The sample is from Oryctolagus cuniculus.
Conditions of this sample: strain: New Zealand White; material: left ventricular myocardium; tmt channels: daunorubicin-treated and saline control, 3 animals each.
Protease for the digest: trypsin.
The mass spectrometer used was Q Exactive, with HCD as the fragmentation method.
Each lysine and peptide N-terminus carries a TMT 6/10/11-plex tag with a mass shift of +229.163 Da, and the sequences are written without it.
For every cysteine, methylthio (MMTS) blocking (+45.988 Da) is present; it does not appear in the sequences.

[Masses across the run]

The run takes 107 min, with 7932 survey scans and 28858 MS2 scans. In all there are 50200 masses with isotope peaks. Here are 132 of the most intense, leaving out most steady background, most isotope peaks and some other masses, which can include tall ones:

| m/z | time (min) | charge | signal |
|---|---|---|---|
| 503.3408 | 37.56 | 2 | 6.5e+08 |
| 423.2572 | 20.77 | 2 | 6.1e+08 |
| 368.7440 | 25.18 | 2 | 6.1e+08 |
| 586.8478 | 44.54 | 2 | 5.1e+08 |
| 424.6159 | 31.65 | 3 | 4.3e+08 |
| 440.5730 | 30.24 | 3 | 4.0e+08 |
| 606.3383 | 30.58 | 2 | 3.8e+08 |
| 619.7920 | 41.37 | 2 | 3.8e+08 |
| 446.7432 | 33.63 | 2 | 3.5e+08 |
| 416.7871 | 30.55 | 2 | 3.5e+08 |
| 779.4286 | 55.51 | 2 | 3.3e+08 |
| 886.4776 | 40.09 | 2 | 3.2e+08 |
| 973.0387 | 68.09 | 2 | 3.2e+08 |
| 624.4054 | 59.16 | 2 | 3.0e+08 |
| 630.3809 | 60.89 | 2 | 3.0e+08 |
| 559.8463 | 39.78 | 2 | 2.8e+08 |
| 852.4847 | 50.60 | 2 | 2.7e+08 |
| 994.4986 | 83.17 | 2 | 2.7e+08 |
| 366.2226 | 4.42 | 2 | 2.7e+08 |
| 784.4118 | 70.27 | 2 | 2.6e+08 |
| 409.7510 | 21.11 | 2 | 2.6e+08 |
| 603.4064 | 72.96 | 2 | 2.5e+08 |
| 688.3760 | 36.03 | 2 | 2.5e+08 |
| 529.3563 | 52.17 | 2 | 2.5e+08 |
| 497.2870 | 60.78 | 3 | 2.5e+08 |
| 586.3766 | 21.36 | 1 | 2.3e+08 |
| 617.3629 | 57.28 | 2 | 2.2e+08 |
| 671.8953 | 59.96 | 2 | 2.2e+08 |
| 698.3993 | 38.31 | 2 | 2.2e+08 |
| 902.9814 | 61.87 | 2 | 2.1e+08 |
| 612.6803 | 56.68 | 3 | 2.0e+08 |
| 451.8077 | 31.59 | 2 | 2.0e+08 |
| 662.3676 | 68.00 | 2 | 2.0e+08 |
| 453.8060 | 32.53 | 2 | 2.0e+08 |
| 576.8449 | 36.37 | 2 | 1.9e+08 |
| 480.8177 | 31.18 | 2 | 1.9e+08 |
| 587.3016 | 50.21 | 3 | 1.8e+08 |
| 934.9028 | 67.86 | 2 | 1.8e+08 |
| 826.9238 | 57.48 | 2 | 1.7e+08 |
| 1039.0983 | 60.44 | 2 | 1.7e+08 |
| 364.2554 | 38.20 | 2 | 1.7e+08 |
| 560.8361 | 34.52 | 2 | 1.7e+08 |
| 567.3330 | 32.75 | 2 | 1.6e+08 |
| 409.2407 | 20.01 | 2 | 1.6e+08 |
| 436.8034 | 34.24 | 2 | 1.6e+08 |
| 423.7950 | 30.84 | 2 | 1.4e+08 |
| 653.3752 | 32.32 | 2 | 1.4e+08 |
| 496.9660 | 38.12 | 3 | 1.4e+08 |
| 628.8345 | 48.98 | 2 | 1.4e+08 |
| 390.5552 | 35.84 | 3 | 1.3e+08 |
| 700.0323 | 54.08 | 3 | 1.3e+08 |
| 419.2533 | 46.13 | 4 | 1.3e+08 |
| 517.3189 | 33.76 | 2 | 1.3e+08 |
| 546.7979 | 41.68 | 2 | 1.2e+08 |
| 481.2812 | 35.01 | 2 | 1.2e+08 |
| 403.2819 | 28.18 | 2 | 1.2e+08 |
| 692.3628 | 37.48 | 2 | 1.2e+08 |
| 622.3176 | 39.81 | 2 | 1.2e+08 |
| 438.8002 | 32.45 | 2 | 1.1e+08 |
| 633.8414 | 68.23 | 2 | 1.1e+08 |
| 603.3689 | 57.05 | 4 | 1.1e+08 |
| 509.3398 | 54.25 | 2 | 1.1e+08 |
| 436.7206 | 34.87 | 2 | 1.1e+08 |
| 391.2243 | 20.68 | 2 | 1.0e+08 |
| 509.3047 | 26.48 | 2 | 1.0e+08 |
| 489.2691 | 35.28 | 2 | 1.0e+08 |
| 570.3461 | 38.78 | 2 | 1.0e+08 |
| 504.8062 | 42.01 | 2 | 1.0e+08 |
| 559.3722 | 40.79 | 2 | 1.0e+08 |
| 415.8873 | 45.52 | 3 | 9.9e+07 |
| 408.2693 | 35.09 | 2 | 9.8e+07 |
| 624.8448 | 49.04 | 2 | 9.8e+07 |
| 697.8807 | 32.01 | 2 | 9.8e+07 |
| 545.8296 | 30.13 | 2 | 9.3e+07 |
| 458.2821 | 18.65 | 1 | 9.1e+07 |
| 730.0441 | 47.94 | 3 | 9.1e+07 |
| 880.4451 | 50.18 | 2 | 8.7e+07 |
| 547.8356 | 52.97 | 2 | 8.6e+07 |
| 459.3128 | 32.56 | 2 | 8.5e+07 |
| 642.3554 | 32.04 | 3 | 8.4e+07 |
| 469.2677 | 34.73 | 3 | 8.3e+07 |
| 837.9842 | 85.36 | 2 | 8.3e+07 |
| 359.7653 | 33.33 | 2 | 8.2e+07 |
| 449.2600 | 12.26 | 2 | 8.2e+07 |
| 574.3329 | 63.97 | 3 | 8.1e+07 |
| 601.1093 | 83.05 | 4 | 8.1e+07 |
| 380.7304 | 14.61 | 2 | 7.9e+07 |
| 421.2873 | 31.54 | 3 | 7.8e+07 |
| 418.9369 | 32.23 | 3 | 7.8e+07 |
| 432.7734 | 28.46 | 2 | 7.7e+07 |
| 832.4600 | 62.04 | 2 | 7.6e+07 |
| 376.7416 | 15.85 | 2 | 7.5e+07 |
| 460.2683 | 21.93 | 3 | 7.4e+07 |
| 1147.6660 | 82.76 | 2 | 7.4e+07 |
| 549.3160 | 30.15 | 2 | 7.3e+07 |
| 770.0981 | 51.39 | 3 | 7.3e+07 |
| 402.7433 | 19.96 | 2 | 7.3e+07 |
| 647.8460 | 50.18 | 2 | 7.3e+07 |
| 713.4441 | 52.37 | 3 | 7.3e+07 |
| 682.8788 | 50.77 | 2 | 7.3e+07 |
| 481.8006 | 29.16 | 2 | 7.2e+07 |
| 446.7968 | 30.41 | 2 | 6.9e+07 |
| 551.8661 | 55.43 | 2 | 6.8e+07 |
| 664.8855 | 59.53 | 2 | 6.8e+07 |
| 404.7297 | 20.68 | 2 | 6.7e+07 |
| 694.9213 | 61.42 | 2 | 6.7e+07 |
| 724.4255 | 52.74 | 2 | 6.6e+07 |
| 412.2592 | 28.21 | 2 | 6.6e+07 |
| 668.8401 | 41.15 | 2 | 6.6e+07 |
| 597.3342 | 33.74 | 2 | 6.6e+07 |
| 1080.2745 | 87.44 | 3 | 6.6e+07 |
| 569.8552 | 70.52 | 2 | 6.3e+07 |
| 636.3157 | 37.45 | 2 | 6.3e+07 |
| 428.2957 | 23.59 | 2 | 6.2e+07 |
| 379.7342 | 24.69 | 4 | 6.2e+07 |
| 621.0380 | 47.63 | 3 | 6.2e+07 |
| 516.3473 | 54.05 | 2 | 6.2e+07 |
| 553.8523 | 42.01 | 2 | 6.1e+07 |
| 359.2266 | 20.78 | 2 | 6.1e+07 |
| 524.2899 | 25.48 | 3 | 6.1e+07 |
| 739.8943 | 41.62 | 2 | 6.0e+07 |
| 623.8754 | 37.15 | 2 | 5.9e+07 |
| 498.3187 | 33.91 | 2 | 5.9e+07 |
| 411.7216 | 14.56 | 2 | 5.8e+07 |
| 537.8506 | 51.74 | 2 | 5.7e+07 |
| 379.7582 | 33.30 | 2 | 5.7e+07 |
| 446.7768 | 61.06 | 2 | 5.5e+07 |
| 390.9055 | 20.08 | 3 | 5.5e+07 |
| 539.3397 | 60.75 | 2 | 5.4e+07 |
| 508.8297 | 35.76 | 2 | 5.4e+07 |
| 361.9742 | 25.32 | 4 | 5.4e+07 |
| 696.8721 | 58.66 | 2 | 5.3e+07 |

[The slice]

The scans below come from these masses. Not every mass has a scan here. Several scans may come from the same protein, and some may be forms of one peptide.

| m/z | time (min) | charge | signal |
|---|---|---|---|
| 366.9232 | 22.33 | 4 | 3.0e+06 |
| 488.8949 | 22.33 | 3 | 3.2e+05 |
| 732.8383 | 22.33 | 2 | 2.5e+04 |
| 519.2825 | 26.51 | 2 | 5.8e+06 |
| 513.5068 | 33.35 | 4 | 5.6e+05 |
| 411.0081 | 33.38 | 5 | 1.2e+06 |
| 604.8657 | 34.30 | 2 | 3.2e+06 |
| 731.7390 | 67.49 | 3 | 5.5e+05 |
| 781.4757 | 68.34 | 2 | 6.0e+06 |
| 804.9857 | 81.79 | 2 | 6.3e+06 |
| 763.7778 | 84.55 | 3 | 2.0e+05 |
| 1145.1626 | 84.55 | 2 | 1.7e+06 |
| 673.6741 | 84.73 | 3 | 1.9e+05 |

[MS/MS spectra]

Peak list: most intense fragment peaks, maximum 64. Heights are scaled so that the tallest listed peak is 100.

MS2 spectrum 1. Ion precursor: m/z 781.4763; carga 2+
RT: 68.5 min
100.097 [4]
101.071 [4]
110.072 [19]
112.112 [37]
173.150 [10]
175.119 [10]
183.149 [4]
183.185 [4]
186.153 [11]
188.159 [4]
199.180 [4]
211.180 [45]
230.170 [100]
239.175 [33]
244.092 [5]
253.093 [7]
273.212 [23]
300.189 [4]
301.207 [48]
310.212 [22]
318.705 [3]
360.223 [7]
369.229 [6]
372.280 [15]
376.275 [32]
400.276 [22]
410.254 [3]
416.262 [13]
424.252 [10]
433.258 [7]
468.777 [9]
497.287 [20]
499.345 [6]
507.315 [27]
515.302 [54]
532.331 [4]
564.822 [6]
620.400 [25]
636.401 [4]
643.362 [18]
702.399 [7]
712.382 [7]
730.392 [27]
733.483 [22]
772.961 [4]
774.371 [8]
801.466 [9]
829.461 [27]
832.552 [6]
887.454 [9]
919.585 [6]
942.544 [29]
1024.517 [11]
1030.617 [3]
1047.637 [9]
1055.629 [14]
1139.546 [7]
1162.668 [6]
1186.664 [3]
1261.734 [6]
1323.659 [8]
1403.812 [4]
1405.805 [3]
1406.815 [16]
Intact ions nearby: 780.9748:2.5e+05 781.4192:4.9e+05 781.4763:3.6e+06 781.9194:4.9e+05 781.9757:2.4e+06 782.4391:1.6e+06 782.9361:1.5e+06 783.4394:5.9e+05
Labelled peaks:
101.071  Q immonium
230.170  cleaved tag
244.092  int(DQ)
273.212  a1
300.189  int(SVL)
301.207  b1
372.280  a2
376.275  y1
400.276  b2
497.287  b3-H2O
507.315  y2
515.302  b3
620.400  y3
643.362  b4
702.399  a5
712.382  b5-H2O
730.392  b5
733.483  y4
772.961  p-NH3 2+
801.466  a6
829.461  b6
832.552  y5
919.585  y6
942.544  b7
1030.617  y7-NH3
1047.637  y7
1055.629  b8
1162.668  y8
1186.664  b9
1261.734  y9
Proposed peptides:
1. AVDQSVLLMK [0.99]
Protein: Alpha-2-macroglobulin (A2M, G1SQ70)

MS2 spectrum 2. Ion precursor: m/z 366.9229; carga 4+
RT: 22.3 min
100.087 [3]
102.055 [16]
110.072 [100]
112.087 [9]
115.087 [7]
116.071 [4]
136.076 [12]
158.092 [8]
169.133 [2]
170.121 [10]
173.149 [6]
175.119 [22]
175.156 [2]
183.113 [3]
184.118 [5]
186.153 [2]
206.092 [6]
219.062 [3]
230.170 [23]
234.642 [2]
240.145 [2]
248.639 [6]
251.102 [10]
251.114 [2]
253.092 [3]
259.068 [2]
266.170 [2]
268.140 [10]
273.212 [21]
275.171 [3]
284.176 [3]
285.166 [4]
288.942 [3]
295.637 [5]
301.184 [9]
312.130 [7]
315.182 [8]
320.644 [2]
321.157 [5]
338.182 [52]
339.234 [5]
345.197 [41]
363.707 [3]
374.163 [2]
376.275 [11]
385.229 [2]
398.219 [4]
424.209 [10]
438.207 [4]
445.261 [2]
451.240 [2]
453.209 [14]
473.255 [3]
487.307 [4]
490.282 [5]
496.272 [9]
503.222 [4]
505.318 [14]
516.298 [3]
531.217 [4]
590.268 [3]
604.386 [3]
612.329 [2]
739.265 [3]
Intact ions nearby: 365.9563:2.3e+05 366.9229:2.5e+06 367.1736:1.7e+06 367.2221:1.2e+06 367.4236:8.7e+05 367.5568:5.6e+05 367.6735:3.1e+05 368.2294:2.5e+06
Labelled peaks:
110.072  H immonium
112.087  R-NH3 immonium
136.076  Y immonium
158.092  y1-NH3
175.119  y1
230.170  cleaved tag
253.092  int(HD)
285.166  int(QR)
295.637  y4 2+
315.182  b3 2+
321.157  y2-NH3
338.182  y2
345.197  b1
363.707  b4 2+
374.163  y8 3+
438.207  b5 2+
445.261  a2
453.209  y3
473.255  b2
531.217  int(QRPC)
590.268  y4
612.329  b3-NH3
739.265  y5
Proposed peptides:
1. DQRPCHDYR [0.99]
Protein: Alpha-2-macroglobulin (A2M, G1SQ70)

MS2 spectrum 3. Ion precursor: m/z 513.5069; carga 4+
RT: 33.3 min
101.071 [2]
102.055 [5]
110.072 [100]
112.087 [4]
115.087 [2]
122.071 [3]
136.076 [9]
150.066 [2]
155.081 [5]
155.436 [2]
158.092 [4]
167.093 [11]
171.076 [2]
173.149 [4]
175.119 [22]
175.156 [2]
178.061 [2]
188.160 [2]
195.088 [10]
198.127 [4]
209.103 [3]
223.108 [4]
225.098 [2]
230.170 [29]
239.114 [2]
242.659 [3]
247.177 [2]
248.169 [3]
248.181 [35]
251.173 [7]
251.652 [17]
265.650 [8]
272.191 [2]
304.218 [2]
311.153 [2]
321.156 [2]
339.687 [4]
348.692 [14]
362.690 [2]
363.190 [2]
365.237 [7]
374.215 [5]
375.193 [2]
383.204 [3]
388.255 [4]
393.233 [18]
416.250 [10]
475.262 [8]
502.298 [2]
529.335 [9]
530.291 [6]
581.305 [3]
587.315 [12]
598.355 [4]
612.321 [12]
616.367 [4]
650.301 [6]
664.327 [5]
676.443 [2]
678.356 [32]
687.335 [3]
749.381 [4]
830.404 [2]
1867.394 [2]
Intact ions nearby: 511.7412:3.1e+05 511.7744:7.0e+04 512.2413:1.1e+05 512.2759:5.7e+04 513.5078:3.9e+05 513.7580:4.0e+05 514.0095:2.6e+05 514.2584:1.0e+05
Labelled peaks:
101.071  Q immonium
102.055  E immonium
110.072  H immonium
112.087  R-NH3 immonium
158.092  y1-NH3
175.119  y1
230.170  cleaved tag
374.215  y3
375.193  y6 2+
388.255  a1
416.250  b1
475.262  y4
529.335  b2
598.355  b3-H2O
612.321  y5
616.367  b3
749.381  y6
Proposed peptides:
1. WLSEDNQEAHHTAQR [0.90]
Protein: Alpha-2-macroglobulin (A2M, G1SQ70)

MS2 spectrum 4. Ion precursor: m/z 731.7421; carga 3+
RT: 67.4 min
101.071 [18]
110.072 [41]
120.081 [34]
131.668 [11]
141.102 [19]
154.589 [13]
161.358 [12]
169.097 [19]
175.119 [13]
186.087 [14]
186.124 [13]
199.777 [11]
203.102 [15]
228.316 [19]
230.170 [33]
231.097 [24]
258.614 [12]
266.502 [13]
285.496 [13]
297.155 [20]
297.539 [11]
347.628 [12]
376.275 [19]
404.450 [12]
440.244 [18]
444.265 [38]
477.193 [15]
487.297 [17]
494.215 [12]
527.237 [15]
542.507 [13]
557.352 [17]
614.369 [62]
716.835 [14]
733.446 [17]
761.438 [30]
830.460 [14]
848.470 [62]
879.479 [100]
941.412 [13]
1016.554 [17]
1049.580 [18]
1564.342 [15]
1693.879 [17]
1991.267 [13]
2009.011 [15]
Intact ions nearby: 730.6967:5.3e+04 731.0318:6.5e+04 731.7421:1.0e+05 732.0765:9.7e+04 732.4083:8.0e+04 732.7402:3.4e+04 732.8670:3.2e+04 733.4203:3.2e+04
Labelled peaks:
101.071  Q immonium
110.072  H immonium
120.081  F immonium
141.102  int(PA-CO)
169.097  int(PA)
175.119  y1
186.087  int(QG)
230.170  cleaved tag
297.155  int(PAQ)
440.244  y8 2+
444.265  b2
487.297  y4
557.352  b3
614.369  b4
733.446  a5
761.438  b5
830.460  b6-H2O
848.470  b6
879.479  y8
1016.554  b8
1049.580  y10
Proposed peptides:
1. VN[Deamidated]LGFSPAQGLPASHAQLR [0.98]
Protein: Alpha-2-macroglobulin (A2M, G1SQ70)

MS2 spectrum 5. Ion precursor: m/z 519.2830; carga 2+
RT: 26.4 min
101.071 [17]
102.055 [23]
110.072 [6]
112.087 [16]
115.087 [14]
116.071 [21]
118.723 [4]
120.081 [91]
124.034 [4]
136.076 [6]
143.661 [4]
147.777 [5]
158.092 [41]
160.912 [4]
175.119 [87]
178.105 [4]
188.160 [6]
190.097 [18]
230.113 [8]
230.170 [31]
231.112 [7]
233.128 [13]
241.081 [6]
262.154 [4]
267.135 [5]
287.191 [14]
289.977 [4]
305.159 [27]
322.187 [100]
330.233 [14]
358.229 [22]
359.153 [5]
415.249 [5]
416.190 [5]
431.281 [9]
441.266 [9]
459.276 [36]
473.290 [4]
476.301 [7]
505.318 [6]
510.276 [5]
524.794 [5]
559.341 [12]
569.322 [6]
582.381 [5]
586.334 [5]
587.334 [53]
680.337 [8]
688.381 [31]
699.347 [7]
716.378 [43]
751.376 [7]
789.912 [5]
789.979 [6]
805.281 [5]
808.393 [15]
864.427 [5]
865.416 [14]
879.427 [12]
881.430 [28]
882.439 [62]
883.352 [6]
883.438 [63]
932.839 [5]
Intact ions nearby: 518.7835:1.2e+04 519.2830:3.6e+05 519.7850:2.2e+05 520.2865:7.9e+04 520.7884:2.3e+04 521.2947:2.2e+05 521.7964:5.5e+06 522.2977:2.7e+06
Labelled peaks:
101.071  Q immonium
102.055  E immonium
112.087  R-NH3 immonium
120.081  F immonium
158.092  y1-NH3
175.119  y1
230.113  int(TQ)
230.170  cleaved tag
287.191  b1
305.159  y2-NH3
322.187  y2
330.233  a2
358.229  b2
359.153  int(TQE)
431.281  a3
441.266  b3-H2O
459.276  b3
510.276  p-H2O 2+
559.341  a4
569.322  b4-H2O
587.334  b4
680.337  y5
688.381  a5
699.347  b5-NH3
716.378  b5
751.376  y6
Proposed peptides:
1. GATQEFR [0.75]
Protein: Alpha-2-macroglobulin (A2M, G1SQ70), if the peptide is right

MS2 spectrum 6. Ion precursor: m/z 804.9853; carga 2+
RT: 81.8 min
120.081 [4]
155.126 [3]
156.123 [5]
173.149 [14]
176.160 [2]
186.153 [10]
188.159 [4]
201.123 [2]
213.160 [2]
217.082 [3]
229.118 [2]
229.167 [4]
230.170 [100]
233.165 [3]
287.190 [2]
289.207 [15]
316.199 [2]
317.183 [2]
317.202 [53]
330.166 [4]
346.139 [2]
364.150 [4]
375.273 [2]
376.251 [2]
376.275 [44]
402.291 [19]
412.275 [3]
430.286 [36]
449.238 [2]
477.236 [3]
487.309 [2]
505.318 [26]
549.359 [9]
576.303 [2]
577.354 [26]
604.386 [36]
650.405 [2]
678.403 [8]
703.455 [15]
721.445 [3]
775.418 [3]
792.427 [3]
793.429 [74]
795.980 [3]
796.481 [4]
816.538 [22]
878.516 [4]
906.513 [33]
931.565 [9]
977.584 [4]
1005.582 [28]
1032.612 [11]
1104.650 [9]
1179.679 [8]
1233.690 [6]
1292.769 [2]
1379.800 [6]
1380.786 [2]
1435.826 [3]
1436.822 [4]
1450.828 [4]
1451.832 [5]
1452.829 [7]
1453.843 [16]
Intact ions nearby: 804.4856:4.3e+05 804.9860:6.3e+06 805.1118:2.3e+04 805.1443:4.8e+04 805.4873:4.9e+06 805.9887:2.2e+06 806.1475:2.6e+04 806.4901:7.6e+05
Labelled peaks:
120.081  F immonium
201.123  int(DL-CO)
213.160  int(LV)
217.082  int(TD)
229.118  int(DL)
230.170  cleaved tag
289.207  a1
317.202  b1
330.166  int(TDL)
346.139  int(FTD-H2O)
364.150  int(FTD)
376.275  y1
402.291  a2
412.275  b2-H2O
430.286  b2
477.236  int(LFTD)
487.309  y2-H2O
505.318  y2
549.359  a3
577.354  b3
604.386  y3
650.405  a4
678.403  b4
703.455  y4
775.418  b5-H2O
793.429  b5
795.980  p-H2O 2+
796.481  p-H2O 2+ 13C
816.538  y5
878.516  a6
906.513  b6
931.565  y6
977.584  a7
1005.582  b7
1032.612  y7
1104.650  b8
1179.679  y8
1233.690  b9
1292.769  y9
Proposed peptides:
1. SLFTDLVVEK [0.99]
Protein: Alpha-2-macroglobulin (A2M, G1SQ70)

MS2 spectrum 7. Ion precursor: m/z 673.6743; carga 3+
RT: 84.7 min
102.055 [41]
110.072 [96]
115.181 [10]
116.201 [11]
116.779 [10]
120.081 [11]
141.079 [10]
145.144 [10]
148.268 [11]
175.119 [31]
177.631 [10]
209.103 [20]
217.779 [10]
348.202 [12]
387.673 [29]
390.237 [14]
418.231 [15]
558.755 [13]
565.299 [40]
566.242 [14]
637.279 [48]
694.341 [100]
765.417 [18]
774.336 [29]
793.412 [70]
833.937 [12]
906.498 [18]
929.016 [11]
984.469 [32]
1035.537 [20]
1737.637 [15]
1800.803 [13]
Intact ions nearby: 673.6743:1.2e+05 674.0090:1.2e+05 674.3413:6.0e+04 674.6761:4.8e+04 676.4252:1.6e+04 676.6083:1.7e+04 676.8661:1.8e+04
Labelled peaks:
102.055  E immonium
110.072  H immonium
120.081  F immonium
175.119  y1
209.103  int(HA)
348.202  int(PLH)
387.673  y6 2+
390.237  a2
418.231  b2
565.299  b3
566.242  y4
637.279  y5
694.341  b4
765.417  a5
774.336  y6
793.412  b5
906.498  b6
984.469  y8
1035.537  b7
Proposed peptides:
1. GMFEVLEPLHAMMER [0.99]
Protein: Serine/threonine-protein kinase mTOR (MTOR, G1T4N5)

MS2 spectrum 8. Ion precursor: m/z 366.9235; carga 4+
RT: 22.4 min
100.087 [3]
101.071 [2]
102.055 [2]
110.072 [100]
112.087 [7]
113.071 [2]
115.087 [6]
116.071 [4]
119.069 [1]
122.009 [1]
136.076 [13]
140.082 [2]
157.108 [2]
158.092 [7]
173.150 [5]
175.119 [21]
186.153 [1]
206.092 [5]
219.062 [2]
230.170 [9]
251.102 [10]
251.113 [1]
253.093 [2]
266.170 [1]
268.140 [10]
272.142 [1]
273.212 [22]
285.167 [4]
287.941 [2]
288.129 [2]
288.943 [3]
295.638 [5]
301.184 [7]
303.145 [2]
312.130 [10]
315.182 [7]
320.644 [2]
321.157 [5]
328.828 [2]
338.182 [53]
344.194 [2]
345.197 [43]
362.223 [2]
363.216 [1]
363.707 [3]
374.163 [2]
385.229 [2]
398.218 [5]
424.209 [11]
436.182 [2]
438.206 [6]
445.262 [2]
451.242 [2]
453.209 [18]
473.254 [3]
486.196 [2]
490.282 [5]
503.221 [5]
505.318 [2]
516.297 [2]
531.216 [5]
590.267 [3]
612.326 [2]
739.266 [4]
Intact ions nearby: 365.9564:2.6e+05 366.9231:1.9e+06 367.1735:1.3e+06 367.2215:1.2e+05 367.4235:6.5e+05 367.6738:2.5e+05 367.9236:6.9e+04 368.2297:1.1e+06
The same precursor as scan 2 and at about the same time. Shared peaks include that scan's b5 2+, y1, y2, y3, y4, y4 2+, y5 and y8 3+.
Labelled peaks:
101.071  Q immonium
110.072  H immonium
112.087  R-NH3 immonium
136.076  Y immonium
157.108  y1-H2O
158.092  y1-NH3
175.119  y1
230.170  cleaved tag
253.093  int(HD)
285.167  int(QR)
295.638  y4 2+
315.182  b3 2+
321.157  y2-NH3
338.182  y2
345.197  b1
363.707  b4 2+
374.163  y8 3+
436.182  y3-NH3
438.206  b5 2+
445.262  a2
453.209  y3
473.254  b2
531.216  int(QRPC)
590.267  y4
612.326  b3-NH3
739.266  y5
Proposed peptides:
1. DQRPCHDYR [0.99]
Protein: Alpha-2-macroglobulin (A2M, G1SQ70)

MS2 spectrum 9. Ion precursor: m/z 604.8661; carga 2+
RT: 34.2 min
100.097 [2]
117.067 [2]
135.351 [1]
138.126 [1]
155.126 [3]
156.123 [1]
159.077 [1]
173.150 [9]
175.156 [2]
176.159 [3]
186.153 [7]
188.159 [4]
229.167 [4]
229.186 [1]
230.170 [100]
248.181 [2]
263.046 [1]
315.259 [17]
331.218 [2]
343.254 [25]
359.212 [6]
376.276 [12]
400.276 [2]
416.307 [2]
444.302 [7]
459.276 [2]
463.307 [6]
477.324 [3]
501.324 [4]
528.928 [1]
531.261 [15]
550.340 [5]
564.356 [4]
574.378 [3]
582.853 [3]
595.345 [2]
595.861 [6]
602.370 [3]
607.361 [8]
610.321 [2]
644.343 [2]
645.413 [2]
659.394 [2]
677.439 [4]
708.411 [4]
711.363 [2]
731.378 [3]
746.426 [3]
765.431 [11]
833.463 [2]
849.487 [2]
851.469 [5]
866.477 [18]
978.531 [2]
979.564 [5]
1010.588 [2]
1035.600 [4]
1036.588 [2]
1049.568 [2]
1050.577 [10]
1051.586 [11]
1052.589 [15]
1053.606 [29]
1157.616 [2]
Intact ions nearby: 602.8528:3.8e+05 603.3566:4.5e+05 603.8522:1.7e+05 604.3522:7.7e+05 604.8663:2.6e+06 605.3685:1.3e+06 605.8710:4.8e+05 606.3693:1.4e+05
Labelled peaks:
230.170  cleaved tag
315.259  a1
343.254  b1
376.276  y1
416.307  a2
444.302  b2
463.307  y2
501.324  b3
550.340  y3
574.378  a4
595.861  p-H2O 2+
602.370  b4
607.361  y4
659.394  b5
708.411  y5
746.426  b6
765.431  y6
833.463  b7
866.477  y7
Proposed peptides:
1. LTGTGSSK [0.99]
Protein: Alpha-2-macroglobulin (A2M, G1SQ70)
Likely co-fragmented peptide: EGDLSTK (2+, m/z 604.35): y2 477.324, b3 531.261, y3 564.356, b4 644.343, y4 677.439, b5 731.378, y6 849.487

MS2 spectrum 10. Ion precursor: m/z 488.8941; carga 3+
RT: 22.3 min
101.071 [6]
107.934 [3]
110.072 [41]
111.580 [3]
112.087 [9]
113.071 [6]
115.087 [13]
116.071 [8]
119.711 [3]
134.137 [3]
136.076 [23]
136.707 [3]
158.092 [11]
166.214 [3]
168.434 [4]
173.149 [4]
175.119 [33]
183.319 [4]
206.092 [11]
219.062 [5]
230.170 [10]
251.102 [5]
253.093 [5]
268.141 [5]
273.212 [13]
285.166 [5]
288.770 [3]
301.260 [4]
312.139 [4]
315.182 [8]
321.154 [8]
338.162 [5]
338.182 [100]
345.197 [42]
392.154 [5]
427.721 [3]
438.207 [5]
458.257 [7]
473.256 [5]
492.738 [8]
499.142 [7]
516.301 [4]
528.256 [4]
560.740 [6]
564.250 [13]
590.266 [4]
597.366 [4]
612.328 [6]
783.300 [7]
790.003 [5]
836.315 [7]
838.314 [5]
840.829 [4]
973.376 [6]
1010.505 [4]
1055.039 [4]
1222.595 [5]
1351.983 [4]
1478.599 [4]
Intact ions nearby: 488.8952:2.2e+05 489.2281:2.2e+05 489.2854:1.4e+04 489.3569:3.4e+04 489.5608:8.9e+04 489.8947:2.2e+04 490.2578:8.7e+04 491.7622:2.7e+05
The same neutral mass as scan 2, at another charge and at about the same time. The peaks in common include that scan's b1, b2, b3 2+, b5 2+, y1, y2 and y4.
Labelled peaks:
101.071  Q immonium
110.072  H immonium
112.087  R-NH3 immonium
136.076  Y immonium
158.092  y1-NH3
175.119  y1
230.170  cleaved tag
253.093  int(HD)
285.166  int(QR)
315.182  b3 2+
321.154  y2-NH3
338.182  y2
345.197  b1
438.207  b5 2+
473.256  b2
499.142  int(PCHD)
560.740  y8 2+
564.250  b7 2+
590.266  y4
612.328  b3-NH3
836.315  y6
Proposed peptides:
1. DQRPCHDYR [0.99]
Protein: Alpha-2-macroglobulin (A2M, G1SQ70)

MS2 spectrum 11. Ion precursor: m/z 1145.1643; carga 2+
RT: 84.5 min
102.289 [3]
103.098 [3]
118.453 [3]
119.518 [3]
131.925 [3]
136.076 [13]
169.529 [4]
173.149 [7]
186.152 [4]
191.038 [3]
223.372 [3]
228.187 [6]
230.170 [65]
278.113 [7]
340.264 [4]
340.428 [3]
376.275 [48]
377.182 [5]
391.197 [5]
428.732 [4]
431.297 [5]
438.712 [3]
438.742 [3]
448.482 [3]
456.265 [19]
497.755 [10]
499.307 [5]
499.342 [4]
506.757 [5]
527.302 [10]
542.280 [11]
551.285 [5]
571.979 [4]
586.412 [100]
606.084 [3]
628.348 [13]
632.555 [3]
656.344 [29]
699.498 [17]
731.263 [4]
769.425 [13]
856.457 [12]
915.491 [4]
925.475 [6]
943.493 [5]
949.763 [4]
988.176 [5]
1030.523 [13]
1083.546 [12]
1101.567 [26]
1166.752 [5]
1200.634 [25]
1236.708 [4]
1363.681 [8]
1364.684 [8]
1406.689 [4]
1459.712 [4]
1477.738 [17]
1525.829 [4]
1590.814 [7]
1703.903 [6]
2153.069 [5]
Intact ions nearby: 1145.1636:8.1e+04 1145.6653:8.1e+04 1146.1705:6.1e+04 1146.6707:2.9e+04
Labelled peaks:
136.076  Y immonium
230.170  cleaved tag
278.113  int(YN)
376.275  y1
377.182  int(VYN)
391.197  int(YNL)
456.265  b2
499.307  a3
527.302  b3
586.412  y3
628.348  a4
656.344  b4
699.498  y4
769.425  b5
856.457  b6
915.491  a7
925.475  b7-H2O
943.493  b7
1030.523  b8
1083.546  b9-H2O
1101.567  b9
1200.634  b10
1363.681  b11
1364.684  b11 13C
1459.712  b12-H2O
1477.738  b12
1590.814  b13
1703.903  b14
Proposed peptides:
1. PEAELSSSAVYNLLPLK [0.99]
Protein: Alpha-2-macroglobulin (A2M, G1SQ70)

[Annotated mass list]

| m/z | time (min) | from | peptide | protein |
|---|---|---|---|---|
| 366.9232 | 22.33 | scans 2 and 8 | DQRPCHDYR | A2M |
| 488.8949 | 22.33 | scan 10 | DQRPCHDYR | A2M |
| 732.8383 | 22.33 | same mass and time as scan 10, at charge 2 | DQRPCHDYR | A2M |
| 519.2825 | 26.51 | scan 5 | GATQEFR (uncertain) | A2M, if the peptide is right |
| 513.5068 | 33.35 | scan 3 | WLSEDNQEAHHTAQR | A2M |
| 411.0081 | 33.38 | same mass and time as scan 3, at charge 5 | WLSEDNQEAHHTAQR | A2M |
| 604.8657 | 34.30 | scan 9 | LTGTGSSK | A2M |
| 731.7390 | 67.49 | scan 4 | VN[Deamidated]LGFSPAQGLPASHAQLR | A2M |
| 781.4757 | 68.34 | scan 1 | AVDQSVLLMK | A2M |
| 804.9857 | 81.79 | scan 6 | SLFTDLVVEK | A2M |
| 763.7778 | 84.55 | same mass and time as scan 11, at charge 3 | PEAELSSSAVYNLLPLK | A2M |
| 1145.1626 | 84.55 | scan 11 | PEAELSSSAVYNLLPLK | A2M |
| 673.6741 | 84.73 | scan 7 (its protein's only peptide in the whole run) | GMFEVLEPLHAMMER | MTOR (rests on one peptide) |

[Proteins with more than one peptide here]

- Scans 1, 2, 3, 4, 6, 8, 9, 10 and 11: 7 peptides of Alpha-2-macroglobulin (A2M, G1SQ70). These scans cover residues 72-81, 335-342, 427-450, 568-586 and 599-625 of its 1467 residues. Scan 5 may belong here too.